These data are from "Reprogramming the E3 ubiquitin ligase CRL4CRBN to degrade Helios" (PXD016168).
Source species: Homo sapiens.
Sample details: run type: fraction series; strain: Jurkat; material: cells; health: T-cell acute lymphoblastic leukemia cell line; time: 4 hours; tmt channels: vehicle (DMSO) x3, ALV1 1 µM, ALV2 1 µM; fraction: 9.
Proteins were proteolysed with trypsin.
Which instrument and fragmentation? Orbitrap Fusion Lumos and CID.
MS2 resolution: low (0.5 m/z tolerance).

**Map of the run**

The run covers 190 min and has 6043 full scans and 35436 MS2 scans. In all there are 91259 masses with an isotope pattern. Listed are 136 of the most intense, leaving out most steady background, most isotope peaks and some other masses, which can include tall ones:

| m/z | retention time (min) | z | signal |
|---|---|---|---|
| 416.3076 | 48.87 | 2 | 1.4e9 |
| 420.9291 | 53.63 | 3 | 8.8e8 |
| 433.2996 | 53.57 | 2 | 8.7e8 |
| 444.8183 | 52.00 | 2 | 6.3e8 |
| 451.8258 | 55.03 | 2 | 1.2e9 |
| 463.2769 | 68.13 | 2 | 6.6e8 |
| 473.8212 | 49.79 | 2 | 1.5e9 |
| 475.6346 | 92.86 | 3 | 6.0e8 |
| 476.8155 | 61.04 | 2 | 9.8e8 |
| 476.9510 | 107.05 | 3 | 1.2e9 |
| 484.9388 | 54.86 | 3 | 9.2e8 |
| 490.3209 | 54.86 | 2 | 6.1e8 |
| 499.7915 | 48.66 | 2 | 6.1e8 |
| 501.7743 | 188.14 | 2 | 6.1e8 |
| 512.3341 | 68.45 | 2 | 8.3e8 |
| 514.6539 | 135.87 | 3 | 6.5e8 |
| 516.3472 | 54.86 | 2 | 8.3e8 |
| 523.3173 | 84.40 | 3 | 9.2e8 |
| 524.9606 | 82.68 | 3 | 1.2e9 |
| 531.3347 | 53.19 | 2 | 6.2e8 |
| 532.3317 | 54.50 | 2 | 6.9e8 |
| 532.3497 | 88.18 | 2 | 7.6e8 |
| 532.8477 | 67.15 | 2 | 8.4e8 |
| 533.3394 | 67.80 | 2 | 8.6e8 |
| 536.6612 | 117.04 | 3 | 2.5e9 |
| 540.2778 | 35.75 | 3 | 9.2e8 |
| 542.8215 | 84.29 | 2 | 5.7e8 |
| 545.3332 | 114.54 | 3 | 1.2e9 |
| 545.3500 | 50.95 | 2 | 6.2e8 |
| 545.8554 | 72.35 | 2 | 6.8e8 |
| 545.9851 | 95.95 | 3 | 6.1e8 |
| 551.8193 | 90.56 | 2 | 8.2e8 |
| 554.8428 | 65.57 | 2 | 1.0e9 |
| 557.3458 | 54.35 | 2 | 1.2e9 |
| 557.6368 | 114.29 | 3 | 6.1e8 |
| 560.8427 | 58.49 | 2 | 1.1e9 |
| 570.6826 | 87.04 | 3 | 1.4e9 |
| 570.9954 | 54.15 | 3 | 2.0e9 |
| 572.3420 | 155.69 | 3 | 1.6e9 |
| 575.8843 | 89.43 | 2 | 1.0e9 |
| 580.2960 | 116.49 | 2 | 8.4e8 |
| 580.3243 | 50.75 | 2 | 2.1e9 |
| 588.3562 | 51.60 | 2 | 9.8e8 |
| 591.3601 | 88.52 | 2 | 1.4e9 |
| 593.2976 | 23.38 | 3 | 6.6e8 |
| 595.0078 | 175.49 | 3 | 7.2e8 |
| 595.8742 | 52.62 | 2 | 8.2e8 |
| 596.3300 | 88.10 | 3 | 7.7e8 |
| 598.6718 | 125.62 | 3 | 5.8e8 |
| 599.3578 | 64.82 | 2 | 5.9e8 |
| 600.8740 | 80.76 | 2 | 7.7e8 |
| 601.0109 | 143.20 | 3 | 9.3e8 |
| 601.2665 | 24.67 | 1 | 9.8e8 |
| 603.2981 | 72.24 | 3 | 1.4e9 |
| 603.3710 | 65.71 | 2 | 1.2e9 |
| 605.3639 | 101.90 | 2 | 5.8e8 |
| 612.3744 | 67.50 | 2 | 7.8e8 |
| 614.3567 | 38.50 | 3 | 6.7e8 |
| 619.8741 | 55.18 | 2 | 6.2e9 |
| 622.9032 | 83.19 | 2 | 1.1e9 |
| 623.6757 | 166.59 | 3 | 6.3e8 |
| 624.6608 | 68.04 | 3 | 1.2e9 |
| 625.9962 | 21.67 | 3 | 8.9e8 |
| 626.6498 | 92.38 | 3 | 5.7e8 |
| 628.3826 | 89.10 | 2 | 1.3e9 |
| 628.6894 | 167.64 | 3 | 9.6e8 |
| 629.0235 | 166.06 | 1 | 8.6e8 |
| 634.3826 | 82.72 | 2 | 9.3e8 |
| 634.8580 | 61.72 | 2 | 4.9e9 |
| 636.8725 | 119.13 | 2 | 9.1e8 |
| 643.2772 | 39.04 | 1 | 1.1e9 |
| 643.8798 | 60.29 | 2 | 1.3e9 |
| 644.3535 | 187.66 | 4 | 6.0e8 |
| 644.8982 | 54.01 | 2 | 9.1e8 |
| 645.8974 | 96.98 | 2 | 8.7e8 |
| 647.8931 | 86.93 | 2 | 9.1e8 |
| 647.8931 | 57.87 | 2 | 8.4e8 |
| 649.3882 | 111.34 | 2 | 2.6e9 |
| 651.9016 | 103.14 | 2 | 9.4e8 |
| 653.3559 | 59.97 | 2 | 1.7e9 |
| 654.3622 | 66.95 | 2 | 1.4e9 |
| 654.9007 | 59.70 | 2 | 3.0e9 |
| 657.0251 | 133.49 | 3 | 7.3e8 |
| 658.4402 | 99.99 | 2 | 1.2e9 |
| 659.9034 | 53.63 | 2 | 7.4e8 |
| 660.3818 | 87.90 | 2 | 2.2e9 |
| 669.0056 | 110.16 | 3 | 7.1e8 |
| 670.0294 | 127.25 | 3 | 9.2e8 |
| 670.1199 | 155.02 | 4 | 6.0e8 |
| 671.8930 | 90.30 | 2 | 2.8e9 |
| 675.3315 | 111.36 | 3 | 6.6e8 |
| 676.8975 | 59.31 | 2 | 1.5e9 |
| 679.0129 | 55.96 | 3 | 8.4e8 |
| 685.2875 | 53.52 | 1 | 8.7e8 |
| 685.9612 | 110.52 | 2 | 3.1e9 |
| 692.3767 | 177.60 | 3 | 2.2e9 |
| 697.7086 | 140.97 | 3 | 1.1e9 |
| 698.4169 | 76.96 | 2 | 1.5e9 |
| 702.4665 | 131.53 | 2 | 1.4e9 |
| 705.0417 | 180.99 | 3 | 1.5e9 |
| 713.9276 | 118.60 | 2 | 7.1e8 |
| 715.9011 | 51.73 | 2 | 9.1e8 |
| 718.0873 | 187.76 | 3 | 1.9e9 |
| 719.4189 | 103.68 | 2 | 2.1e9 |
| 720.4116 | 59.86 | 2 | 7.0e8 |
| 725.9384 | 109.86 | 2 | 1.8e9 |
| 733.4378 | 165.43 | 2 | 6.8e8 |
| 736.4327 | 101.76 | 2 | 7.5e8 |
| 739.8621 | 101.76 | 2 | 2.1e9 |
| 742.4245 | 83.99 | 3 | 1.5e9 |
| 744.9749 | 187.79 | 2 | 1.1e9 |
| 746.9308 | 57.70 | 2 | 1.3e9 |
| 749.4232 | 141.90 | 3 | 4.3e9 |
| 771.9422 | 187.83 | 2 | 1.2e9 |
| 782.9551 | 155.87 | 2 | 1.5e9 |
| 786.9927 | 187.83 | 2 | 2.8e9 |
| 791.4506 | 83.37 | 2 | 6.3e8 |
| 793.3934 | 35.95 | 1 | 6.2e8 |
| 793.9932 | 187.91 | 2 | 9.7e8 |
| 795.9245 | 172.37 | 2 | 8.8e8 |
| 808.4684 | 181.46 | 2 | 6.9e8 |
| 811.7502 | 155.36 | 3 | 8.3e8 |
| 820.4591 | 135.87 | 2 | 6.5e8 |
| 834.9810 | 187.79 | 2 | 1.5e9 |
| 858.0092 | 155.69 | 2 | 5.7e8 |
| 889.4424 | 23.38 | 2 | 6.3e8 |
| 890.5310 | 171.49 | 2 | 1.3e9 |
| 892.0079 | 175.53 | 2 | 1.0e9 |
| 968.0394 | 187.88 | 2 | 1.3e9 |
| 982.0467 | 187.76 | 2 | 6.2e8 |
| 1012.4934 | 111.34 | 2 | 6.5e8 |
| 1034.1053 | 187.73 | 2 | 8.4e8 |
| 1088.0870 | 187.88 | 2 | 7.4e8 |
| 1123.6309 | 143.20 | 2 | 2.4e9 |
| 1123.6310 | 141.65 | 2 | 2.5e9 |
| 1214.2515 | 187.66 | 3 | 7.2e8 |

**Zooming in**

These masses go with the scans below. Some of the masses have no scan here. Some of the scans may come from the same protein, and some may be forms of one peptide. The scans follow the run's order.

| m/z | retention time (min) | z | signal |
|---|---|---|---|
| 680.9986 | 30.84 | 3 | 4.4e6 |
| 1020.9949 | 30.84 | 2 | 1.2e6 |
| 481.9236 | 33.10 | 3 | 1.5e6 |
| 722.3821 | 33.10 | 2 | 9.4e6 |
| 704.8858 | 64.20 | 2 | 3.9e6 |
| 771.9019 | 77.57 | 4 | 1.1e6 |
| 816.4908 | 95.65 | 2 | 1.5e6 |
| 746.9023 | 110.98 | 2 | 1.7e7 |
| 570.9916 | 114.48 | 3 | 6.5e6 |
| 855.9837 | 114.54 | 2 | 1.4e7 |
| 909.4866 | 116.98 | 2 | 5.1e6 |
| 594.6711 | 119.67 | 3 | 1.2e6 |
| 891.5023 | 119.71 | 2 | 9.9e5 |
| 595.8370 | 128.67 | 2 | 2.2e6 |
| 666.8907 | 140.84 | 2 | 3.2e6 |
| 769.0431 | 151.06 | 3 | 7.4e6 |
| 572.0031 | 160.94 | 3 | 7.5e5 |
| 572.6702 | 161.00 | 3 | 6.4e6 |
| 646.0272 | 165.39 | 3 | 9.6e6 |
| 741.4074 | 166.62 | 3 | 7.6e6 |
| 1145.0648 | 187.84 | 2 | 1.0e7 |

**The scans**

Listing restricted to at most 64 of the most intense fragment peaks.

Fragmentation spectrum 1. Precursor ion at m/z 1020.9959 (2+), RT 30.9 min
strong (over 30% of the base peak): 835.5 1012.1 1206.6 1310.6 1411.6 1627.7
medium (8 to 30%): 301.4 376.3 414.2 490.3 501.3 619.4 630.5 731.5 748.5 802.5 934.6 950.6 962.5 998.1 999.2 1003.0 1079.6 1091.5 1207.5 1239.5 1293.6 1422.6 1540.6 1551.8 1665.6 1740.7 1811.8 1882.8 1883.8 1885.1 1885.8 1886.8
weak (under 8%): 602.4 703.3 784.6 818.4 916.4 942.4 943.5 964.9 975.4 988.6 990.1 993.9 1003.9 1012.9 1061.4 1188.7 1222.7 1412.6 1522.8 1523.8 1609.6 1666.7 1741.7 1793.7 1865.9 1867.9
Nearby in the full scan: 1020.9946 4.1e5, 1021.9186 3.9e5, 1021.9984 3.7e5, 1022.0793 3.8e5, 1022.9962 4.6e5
Fragment assignments: {"376.3": "y1 +K(tmt)", "490.3": "y2 +N", "619.4": "y3 +E", "748.5": "y4 +E", "835.5": "y5 +S", "950.6": "y6 +D", "1079.6": "y7 +E", "1239.5": "y8 +C(cam)", "1310.6": "y9 +A", "1411.6": "y10 +T", "1540.6": "y11 +E", "1627.7": "y12 +S", "1740.7": "y13 +L", "301.4": "b1 +(tmt)-A", "414.2": "b2 +L", "501.3": "b3 +S", "630.5": "b4 +E", "731.5": "b5 +T", "802.5": "b6 +A", "962.5": "b7 +C(cam)", "1091.5": "b8 +E", "1206.6": "b9 +D", "1293.6": "b10 +S", "1422.6": "b11 +E", "1551.8": "b12 +E", "1665.6": "b13 +N", "818.4": "y5-NH3", "1061.4": "y7-H2O", "1222.7": "y8-NH3", "1522.8": "y11-H2O", "1609.6": "y12-H2O", "784.6": "b6-H2O", "1188.7": "b9-H2O", "703.3": "a5", "934.6": "a7", "1012.1": "precursor-H2O 2+", "1207.5": "b9 13C", "1412.6": "y10 13C", "1523.8": "y11-H2O 13C", "1666.7": "b13 13C", "1741.7": "y13 13C"}
Putative IDs:
1) (tmt)-ALSETAC(cam)EDSEENK(tmt), probability 0.99

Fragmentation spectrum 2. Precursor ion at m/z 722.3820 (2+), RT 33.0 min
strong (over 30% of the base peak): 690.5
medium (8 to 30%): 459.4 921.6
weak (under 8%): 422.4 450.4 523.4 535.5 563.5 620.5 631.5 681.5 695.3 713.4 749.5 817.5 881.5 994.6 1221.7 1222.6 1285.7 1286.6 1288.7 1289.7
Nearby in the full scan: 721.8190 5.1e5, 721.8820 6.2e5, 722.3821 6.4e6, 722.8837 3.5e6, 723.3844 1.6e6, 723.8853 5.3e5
Fragment assignments: {"523.4": "y2 +M(ox)K(tmt)", "695.3": "y4 +GD", "881.5": "y6 +GE", "450.4": "b2 +(tmt)-GY", "563.5": "b3 +I", "749.5": "b5 +GE", "921.6": "b7 +GD", "422.4": "a2", "535.5": "a3", "713.4": "precursor-H2O 2+"}
Putative IDs:
1) (tmt)-GYIGEGDM(ox)K(tmt), probability 0.99

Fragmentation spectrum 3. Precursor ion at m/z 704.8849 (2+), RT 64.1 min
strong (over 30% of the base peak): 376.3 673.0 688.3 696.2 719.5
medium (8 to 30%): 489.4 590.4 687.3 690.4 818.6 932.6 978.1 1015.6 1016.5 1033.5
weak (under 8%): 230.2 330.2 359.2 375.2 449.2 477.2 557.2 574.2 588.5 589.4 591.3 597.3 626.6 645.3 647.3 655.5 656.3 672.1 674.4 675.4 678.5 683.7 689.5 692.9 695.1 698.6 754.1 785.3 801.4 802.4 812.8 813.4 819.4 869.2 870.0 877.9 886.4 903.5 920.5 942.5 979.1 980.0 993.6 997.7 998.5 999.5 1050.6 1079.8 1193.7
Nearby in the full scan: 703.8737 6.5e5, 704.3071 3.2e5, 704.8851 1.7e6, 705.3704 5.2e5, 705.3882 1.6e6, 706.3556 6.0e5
Fragment assignments: {"376.3": "y1 +K(tmt)", "489.4": "y2 +L", "590.4": "y3 +T", "719.5": "y4 +E", "818.6": "y5 +V", "932.6": "y6 +N", "1079.8": "y7 +F", "1193.7": "y8 +N", "597.3": "y8 2+", "330.2": "b3 +TNN", "477.2": "b4 +F", "690.4": "b6 +NV", "819.4": "b7 +E", "920.5": "b8 +T", "1033.5": "b9 +L", "359.2": "y1-NH3", "574.2": "b5-NH3", "801.4": "b7-H2O", "802.4": "b7-NH3", "903.5": "b8-NH3", "1015.6": "b9-H2O", "1016.5": "b9-NH3", "449.2": "a4", "696.2": "precursor-H2O 2+"}
Putative IDs:
1) TNNFNVETLK(tmt), probability 0.99

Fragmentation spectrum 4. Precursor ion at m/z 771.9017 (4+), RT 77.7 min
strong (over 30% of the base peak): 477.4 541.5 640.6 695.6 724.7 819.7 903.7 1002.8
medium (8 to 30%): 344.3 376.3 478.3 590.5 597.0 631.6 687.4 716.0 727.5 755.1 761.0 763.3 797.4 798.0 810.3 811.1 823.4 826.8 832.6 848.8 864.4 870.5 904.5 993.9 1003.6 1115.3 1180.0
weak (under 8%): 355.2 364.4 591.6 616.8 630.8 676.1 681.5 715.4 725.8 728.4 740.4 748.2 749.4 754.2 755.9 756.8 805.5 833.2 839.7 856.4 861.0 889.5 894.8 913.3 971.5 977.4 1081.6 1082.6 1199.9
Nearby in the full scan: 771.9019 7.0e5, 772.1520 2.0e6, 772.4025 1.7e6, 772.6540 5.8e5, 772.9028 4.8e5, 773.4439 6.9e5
Fragment assignments: {"376.3": "y1 +K(tmt)", "477.4": "y2 +T", "590.5": "y3 +L", "727.5": "y4 +H", "364.4": "y4 2+", "856.4": "y5 +E", "1081.6": "y7 +PQ", "541.5": "y7 2+", "640.6": "y9 2+ +PT", "676.1": "y10 2+ +A", "724.7": "y11 2+ +P", "848.8": "y13 2+ +FT", "913.3": "y14 2+ +E", "1199.9": "y19 2+", "687.4": "b4", "344.3": "b4 2+", "695.6": "b10 2+", "819.7": "b12 2+ +FT", "903.7": "b14 2+ +PA", "1002.8": "b16 2+ +PT", "1115.3": "b18 2+ +PQ", "1180.0": "b19 2+ +E", "870.5": "b21 3+ +HL", "810.3": "b12-H2O 2+", "832.6": "b20 3+ or y20-H2O 3+", "478.3": "y2 13C", "591.6": "y3 13C", "728.4": "y4 13C"}
Putative IDs:
1) (tmt)-REGDVLSNC(cam)EFTPAPTPQEHLTK(tmt), probability 0.99

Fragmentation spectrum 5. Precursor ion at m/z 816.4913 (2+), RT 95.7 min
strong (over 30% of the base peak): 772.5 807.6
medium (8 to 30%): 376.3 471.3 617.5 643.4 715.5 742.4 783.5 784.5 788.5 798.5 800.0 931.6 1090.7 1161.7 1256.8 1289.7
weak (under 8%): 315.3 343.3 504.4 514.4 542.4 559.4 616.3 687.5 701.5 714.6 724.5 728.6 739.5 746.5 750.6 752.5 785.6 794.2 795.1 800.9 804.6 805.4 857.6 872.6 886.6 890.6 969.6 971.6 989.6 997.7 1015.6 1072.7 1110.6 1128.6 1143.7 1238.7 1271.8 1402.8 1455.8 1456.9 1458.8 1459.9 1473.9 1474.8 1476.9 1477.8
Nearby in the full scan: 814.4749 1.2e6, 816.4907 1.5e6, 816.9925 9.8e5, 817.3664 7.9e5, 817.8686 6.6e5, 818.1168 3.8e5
Fragment assignments: no assignments
Putative IDs: none found

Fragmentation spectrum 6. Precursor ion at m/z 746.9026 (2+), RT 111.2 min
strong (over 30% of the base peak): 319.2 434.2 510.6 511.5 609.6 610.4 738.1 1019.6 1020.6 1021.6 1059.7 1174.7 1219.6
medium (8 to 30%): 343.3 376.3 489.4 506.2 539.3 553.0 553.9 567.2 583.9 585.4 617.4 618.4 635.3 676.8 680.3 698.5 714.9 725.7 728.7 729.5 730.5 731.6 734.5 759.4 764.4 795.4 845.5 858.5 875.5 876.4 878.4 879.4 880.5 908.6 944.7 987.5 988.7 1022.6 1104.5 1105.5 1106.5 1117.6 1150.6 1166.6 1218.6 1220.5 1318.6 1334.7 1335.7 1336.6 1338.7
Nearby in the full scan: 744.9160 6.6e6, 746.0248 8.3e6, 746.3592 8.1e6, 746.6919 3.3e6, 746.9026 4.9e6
Fragment assignments: {"319.2": "y3 +SGR", "434.2": "y4 +D", "795.4": "y7 +FVD", "908.6": "y8 +L", "1022.6": "y9 +N", "1150.6": "y10 +Q", "343.3": "b1 +(tmt)-L", "585.4": "b3 +QN", "698.5": "b4 +L", "845.5": "b5 +F", "944.7": "b6 +V", "1059.7": "b7 +D", "1174.7": "b8 +D", "1318.6": "b10 +SG", "738.1": "precursor-H2O 2+"}
Putative IDs:
1) (tmt)-LQNLFVDDSGR, probability 0.99

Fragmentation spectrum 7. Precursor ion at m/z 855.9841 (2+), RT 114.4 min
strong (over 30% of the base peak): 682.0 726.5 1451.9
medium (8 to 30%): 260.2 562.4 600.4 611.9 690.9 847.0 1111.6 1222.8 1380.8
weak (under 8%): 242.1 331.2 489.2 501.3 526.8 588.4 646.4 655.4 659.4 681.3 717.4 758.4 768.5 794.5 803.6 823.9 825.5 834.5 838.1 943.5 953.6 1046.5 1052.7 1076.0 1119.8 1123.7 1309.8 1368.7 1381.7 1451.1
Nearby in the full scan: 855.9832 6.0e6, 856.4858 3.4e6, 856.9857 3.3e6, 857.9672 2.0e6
Fragment assignments: {"260.2": "y3 +PGS", "331.2": "y4 +A", "489.2": "y6 +SA", "588.4": "y7 +V", "659.4": "y8 +A", "1111.6": "y14", "501.3": "b3 +(tmt)-LAS", "600.4": "b4 +V", "768.5": "b6 +PA", "953.6": "b9 +GGA", "1052.7": "b10 +V", "1123.7": "b11 +A", "1222.8": "b12 +V", "1309.8": "b13 +S", "1380.8": "b14 +A", "1451.9": "b15 +A", "847.0": "precursor-H2O 2+", "1381.7": "b14 13C"}
Putative IDs:
1) (tmt)-LASVPAGGAVAVSAAPGS, probability 0.99

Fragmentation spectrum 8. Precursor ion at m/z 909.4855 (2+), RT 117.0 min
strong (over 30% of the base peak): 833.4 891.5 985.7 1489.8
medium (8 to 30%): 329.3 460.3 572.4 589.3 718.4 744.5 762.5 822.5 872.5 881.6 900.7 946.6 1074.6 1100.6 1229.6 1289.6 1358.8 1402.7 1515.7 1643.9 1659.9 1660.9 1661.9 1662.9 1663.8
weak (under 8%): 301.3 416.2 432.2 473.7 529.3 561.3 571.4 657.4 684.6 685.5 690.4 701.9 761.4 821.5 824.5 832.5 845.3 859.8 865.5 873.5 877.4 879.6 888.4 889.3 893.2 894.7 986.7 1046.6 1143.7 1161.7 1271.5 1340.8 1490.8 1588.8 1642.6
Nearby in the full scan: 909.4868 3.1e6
Fragment assignments: {"416.2": "y3 +LQR", "529.3": "y4 +L", "657.4": "y5 +Q", "744.5": "y6 +S", "872.5": "y7 +Q", "985.7": "y8 +L", "1100.6": "y9 +D", "1229.6": "y10 +E", "1358.8": "y11 +E", "1489.8": "y12 +M", "329.3": "b1 +(tmt)-V", "460.3": "b2 +M", "589.3": "b3 +E", "718.4": "b4 +E", "833.4": "b5 +D", "946.6": "b6 +L", "1074.6": "b7 +Q", "1161.7": "b8 +S", "1289.6": "b9 +Q", "1402.7": "b10 +L", "1515.7": "b11 +L", "1643.9": "b12 +Q", "1340.8": "y11-H2O", "571.4": "b3-H2O", "572.4": "b3-NH3", "1143.7": "b8-H2O", "301.3": "a1", "432.2": "a2", "561.3": "a3", "690.4": "a4", "1046.6": "a7", "900.7": "precursor-H2O 2+", "873.5": "y7 13C", "986.7": "y8 13C", "1490.8": "y12 13C"}
Putative IDs:
1) (tmt)-VMEEDLQSQLLQR, probability 0.99

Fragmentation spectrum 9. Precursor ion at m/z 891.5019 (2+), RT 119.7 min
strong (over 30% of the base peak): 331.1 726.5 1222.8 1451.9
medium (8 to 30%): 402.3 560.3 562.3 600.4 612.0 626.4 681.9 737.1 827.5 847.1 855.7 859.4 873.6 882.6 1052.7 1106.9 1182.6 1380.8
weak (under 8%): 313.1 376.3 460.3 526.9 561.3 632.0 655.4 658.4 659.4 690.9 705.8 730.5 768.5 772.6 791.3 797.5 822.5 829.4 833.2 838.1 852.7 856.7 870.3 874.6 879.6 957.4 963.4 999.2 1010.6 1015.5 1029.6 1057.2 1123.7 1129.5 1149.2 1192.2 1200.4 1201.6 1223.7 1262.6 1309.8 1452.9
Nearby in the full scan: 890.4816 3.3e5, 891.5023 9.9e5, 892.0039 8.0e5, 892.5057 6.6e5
Relative to scan 7, this peptide measures about 71.04 Da heavier. Shared peaks include that scan's b4, b6, b10, b11, b12, b13, b14 and b15. Moved by the same mass: scan 7's y3 to 331.1 (y4 here), y4 to 402.3 (y5 here), y6 to 560.3 (y7 here), y7 to 659.4 (y8 here), y8 to 730.5 (y9 here).
Fragment assignments: {"331.1": "y4", "402.3": "y5 +A", "560.3": "y7 +SA", "659.4": "y8 +V", "730.5": "y9 +A", "829.4": "y10 +V", "1182.6": "y15", "600.4": "b4", "768.5": "b6 +PA", "882.6": "b8 +GG", "1052.7": "b10 +AV", "1123.7": "b11 +A", "1222.8": "b12 +V", "1309.8": "b13 +S", "1380.8": "b14 +A", "1451.9": "b15 +A", "313.1": "y4-H2O", "797.5": "a7", "561.3": "y7 13C", "1223.7": "b12 13C", "1452.9": "b15 13C"}
Putative IDs:
1) (tmt)-LASVPAGGAVAVSAAPGSA, probability 0.99

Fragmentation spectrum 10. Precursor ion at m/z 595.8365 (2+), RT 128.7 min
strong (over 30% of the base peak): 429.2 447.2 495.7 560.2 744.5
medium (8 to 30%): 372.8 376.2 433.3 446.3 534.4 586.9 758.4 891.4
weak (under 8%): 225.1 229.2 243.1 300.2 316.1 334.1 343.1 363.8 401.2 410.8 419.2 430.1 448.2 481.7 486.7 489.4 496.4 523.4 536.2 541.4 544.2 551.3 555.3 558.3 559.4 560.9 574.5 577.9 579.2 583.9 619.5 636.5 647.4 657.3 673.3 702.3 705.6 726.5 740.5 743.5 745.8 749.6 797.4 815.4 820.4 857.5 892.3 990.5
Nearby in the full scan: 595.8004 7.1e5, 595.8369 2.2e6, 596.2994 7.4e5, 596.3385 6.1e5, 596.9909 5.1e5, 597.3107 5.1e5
Fragment assignments: no assignments
Putative IDs: no reliable match

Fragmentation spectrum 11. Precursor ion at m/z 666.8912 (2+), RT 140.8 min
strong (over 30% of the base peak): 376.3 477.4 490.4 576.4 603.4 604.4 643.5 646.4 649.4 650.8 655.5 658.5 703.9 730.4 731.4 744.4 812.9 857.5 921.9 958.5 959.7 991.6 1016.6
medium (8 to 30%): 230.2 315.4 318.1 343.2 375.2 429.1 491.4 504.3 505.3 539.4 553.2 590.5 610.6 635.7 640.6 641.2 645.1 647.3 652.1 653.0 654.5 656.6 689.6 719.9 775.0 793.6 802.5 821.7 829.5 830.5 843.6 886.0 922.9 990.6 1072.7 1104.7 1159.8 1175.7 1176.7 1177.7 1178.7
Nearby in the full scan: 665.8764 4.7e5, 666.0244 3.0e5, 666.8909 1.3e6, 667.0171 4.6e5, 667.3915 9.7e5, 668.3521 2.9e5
Fragment assignments: {"375.2": "y3 +LSR", "504.3": "y4 +E", "730.4": "y6 +PE", "843.6": "y7 +I", "990.6": "y8 +F", "343.2": "b1 +(tmt)-L", "490.4": "b2 +F", "603.4": "b3 +I", "829.5": "b5 +PE", "958.5": "b6 +E", "315.4": "a1", "959.7": "b6 13C"}
Putative IDs:
1) (tmt)-LFIPEELSR, probability 0.95

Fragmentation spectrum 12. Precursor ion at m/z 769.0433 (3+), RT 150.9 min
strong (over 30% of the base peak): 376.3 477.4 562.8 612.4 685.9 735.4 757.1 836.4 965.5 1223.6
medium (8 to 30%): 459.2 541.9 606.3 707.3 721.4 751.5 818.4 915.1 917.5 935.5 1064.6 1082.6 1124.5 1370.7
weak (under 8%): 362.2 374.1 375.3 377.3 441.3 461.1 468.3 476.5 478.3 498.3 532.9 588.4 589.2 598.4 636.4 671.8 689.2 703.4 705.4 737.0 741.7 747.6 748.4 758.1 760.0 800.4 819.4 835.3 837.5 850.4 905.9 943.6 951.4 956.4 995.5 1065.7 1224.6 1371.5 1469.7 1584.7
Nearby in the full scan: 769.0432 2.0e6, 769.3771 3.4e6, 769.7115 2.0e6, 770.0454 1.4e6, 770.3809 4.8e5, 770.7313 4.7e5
Fragment assignments: {"376.3": "y1 +K(tmt)", "477.4": "y2 +T", "606.3": "y3 +E", "721.4": "y4 +D", "836.4": "y5 +D", "935.5": "y6 +V", "468.3": "y6 2+", "1082.6": "y7 +F", "541.9": "y7 2+", "636.4": "b3 +(tmt)-FMQ", "751.5": "b4 +D", "995.5": "b6 +PM(ox)", "1124.5": "b7 +E", "562.8": "b7 2+", "1223.6": "b8 +V", "612.4": "b8 2+", "1370.7": "b9 +F", "685.9": "b9 2+", "1469.7": "b10 +V", "735.4": "b10 2+", "1584.7": "b11 +D", "850.4": "b12 2+ +D", "915.1": "b13 2+ +E", "588.4": "y3-H2O", "703.4": "y4-H2O", "818.4": "y5-H2O", "917.5": "y6-H2O", "1064.6": "y7-H2O", "532.9": "y7-H2O 2+", "905.9": "b13-H2O 2+", "478.3": "y2 13C", "589.2": "y3-H2O 13C", "837.5": "y5 13C", "1065.7": "y7-H2O 13C", "1224.6": "b8 13C", "1371.5": "b9 13C"}
Putative IDs:
1) (tmt)-FMQDPM(ox)EVFVDDETK(tmt), probability 0.99

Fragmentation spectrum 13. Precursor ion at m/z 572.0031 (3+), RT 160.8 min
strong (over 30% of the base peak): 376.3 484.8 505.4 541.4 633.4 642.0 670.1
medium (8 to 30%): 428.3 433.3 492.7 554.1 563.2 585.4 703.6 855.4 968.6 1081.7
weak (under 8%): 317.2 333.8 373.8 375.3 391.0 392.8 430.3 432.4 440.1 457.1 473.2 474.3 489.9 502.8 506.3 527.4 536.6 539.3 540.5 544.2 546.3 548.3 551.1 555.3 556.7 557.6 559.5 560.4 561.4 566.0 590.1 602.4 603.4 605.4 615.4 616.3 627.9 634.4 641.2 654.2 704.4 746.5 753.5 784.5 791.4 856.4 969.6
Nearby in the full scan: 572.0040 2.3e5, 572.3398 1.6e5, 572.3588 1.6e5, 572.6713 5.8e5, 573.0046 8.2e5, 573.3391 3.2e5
Fragment assignments: {"376.3": "y1 +K(tmt)", "505.4": "y2 +E", "633.4": "y3 +Q", "746.5": "y4 +I", "430.3": "y5 2+ +L", "784.5": "b5", "855.4": "b6 +A", "428.3": "b6 2+", "968.6": "b7 +L", "484.8": "b7 2+", "1081.7": "b8 +I", "541.4": "b8 2+", "605.4": "b9 2+ +Q", "670.1": "b10 2+ +E", "615.4": "y3-H2O", "616.3": "y3-NH3", "492.7": "y7-H2O 2+ or y7-NH3 2+", "506.3": "y2 13C", "634.4": "y3 13C", "856.4": "b6 13C", "969.6": "b7 13C"}
Putative IDs:
1) (tmt)-WPEAAALIQEK(tmt), probability 0.99

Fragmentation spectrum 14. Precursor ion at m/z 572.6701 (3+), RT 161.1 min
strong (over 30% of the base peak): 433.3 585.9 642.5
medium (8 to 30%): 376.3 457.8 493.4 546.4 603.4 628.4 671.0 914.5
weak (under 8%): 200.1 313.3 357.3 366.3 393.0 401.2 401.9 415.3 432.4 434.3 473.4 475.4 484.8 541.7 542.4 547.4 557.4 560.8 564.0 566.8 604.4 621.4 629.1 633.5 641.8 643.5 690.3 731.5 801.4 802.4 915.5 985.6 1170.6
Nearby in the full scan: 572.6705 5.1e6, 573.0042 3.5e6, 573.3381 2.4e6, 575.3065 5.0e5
Fragment assignments: {"376.3": "y1 +K(tmt)", "433.3": "y2 +G", "546.4": "y3 +I", "603.4": "y4 +G", "731.5": "y5 +Q", "366.3": "y5 2+", "401.9": "y6 2+ +A", "801.4": "b5", "914.5": "b6 +I", "457.8": "b6 2+", "985.6": "b7 +A", "493.4": "b7 2+", "557.4": "b8 2+ +Q", "1170.6": "b9 +G", "585.9": "b9 2+", "642.5": "b10 2+ +I", "671.0": "b11 2+ +G", "415.3": "y2-H2O", "633.5": "b10-H2O 2+", "566.8": "precursor-H2O 3+", "434.3": "y2 13C", "547.4": "y3 13C", "604.4": "y4 13C"}
Putative IDs:
1) (tmt)-N(deam)IEDVIAQGIGK(tmt), probability 0.95

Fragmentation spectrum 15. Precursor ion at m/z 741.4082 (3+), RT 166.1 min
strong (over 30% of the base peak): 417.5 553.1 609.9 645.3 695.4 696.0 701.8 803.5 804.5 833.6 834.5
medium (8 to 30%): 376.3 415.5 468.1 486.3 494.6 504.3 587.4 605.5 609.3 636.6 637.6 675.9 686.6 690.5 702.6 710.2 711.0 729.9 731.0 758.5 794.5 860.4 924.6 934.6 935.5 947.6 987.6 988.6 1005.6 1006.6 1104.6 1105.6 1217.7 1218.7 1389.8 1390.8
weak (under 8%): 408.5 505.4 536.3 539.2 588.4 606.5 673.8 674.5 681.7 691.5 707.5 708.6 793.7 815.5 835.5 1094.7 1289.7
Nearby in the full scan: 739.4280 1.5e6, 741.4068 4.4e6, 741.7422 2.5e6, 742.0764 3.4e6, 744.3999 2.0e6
Fragment assignments: {"376.3": "y1 +K(tmt)", "605.5": "y3 +TQ", "833.6": "y5 +PM", "417.5": "y5 2+", "934.6": "y6 +T", "468.1": "y6 2+", "1005.6": "y7 +A", "690.5": "b4", "803.5": "b5 +L", "1104.6": "b8 +PGF", "553.1": "b8 2+", "1217.7": "b9 +I", "609.3": "b9 2+", "645.3": "b10 2+ +A", "1389.8": "b11 +T", "695.4": "b11 2+", "587.4": "y3-H2O", "815.5": "y5-H2O", "987.6": "y7-H2O", "686.6": "b11-H2O 2+", "486.3": "y2-H2O or b2-H2O", "504.3": "b2 or y2", "860.4": "y14 2+ or b14 2+", "606.5": "y3 13C", "691.5": "b4 13C", "804.5": "b5 13C", "834.5": "y5 13C", "935.5": "y6 13C", "1105.6": "b8 13C"}
Putative IDs:
1) (tmt)-C(cam)NSVLPGFIATPMTQK(tmt), probability 0.99

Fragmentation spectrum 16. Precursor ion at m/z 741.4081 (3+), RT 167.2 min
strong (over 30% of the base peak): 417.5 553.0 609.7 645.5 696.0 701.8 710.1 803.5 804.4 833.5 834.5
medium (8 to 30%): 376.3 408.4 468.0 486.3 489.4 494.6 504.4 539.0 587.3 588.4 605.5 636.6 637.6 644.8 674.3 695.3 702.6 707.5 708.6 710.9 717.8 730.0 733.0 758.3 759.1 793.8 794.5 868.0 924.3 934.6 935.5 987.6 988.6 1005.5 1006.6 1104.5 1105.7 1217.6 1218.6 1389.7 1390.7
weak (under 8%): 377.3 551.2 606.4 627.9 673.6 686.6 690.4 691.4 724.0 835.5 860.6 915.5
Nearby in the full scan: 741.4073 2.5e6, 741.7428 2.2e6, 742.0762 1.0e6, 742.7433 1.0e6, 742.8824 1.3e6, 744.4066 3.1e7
The same precursor as scan 15. Shared peaks include scan 15's b11 2+, y1, y3, y5, y5 2+, y6, y6 2+ and y7.
Fragment assignments: {"376.3": "y1 +K(tmt)", "504.4": "y2 +Q", "605.5": "y3 +T", "833.5": "y5 +PM", "417.5": "y5 2+", "934.6": "y6 +T", "468.0": "y6 2+", "1005.5": "y7 +A", "690.4": "b4", "803.5": "b5 +L", "1104.5": "b8 +PGF", "553.0": "b8 2+", "1217.6": "b9 +I", "609.7": "b9 2+", "644.8": "b10 2+ +A", "1389.7": "b11 +T", "695.3": "b11 2+", "924.3": "b15 2+", "987.6": "y7-H2O", "988.6": "y7-NH3", "486.3": "b2-H2O", "686.6": "b11-H2O 2+", "377.3": "y1 13C", "606.4": "y3 13C", "804.4": "b5 13C", "834.5": "y5 13C", "935.5": "y6 13C", "1006.6": "y7 13C"}
Putative IDs:
1) (tmt)-C(cam)NSVLPGFIATPMTQK(tmt), probability 0.99

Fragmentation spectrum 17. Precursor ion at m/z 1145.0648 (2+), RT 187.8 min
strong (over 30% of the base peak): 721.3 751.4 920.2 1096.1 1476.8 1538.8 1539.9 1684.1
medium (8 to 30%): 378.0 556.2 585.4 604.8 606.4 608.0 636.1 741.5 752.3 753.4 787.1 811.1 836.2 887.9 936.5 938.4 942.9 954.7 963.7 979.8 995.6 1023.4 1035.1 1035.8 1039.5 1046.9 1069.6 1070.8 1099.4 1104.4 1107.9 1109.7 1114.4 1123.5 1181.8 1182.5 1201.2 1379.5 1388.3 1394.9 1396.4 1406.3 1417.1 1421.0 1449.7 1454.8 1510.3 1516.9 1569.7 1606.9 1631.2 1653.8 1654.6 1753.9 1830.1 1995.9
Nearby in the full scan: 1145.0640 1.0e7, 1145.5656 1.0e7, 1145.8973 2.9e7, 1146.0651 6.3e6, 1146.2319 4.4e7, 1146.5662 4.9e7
Against scan 12, this peptide measures about 15.99 Da lighter. Recurring here: that scan's b4, y3 and y4.
Fragment assignments: {"606.4": "y3 +ETK(tmt)", "721.3": "y4 +D", "1181.8": "y8", "1538.8": "y11 +PME", "1653.8": "y12 +D", "751.4": "b4", "752.3": "b4 13C"}
Putative IDs:
1) (tmt)-FMQDPMEVFVDDETK(tmt), probability 0.98

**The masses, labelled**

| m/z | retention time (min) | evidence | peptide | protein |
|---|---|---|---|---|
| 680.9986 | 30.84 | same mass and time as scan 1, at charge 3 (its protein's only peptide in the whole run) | (tmt)-ALSETAC(cam)EDSEENK(tmt) | LRRC8D (rests on one peptide) |
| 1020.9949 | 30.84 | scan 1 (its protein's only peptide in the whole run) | (tmt)-ALSETAC(cam)EDSEENK(tmt) | LRRC8D (rests on one peptide) |
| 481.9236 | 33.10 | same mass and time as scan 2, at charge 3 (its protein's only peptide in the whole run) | (tmt)-GYIGEGDM(ox)K(tmt) | ACOT8 (rests on one peptide) |
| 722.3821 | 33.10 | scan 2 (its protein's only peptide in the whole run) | (tmt)-GYIGEGDM(ox)K(tmt) | ACOT8 (rests on one peptide) |
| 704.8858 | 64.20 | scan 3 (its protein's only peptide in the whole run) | TNNFNVETLK(tmt) | GYS1 (or a close relative) (rests on one peptide) |
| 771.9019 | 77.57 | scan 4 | (tmt)-REGDVLSNC(cam)EFTPAPTPQEHLTK(tmt) | TTC27 |
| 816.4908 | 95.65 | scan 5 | unknown | - |
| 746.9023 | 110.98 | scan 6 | (tmt)-LQNLFVDDSGR | TTC27 |
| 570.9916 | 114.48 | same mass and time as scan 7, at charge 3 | (tmt)-LASVPAGGAVAVSAAPGS | RPLP2 |
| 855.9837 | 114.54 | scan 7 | (tmt)-LASVPAGGAVAVSAAPGS | RPLP2 |
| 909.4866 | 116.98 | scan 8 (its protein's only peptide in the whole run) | (tmt)-VMEEDLQSQLLQR | NUDT18 (rests on one peptide) |
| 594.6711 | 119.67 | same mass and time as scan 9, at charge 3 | (tmt)-LASVPAGGAVAVSAAPGSA | RPLP2 |
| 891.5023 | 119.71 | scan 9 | (tmt)-LASVPAGGAVAVSAAPGSA | RPLP2 |
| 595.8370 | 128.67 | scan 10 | unknown | - |
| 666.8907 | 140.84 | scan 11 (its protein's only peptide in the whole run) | (tmt)-LFIPEELSR | CYB5D2 (rests on one peptide) |
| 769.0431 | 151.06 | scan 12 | (tmt)-FMQDPM(ox)EVFVDDETK(tmt) | DDX39A |
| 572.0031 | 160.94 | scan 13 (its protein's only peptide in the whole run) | (tmt)-WPEAAALIQEK(tmt) | HELZ2 (rests on one peptide) |
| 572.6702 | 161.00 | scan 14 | (tmt)-N(deam)IEDVIAQGIGK(tmt) | RPLP2 |
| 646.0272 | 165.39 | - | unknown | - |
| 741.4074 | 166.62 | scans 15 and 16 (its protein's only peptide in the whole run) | (tmt)-C(cam)NSVLPGFIATPMTQK(tmt) | HSD17B8 (rests on one peptide) |
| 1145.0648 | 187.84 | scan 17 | (tmt)-FMQDPMEVFVDDETK(tmt) | DDX39A |

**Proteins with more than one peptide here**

- Scans 4 and 6: 2 peptides of Tetratricopeptide repeat protein 27 (TTC27, Q6P3X3). These scans cover residues 217-227 and 291-313 of its 843 residues.
- Scans 7, 9 and 14: 3 peptides of Large ribosomal subunit protein P2 (RPLP2, P05387). These scans cover residues 50-80 of its 115 residues.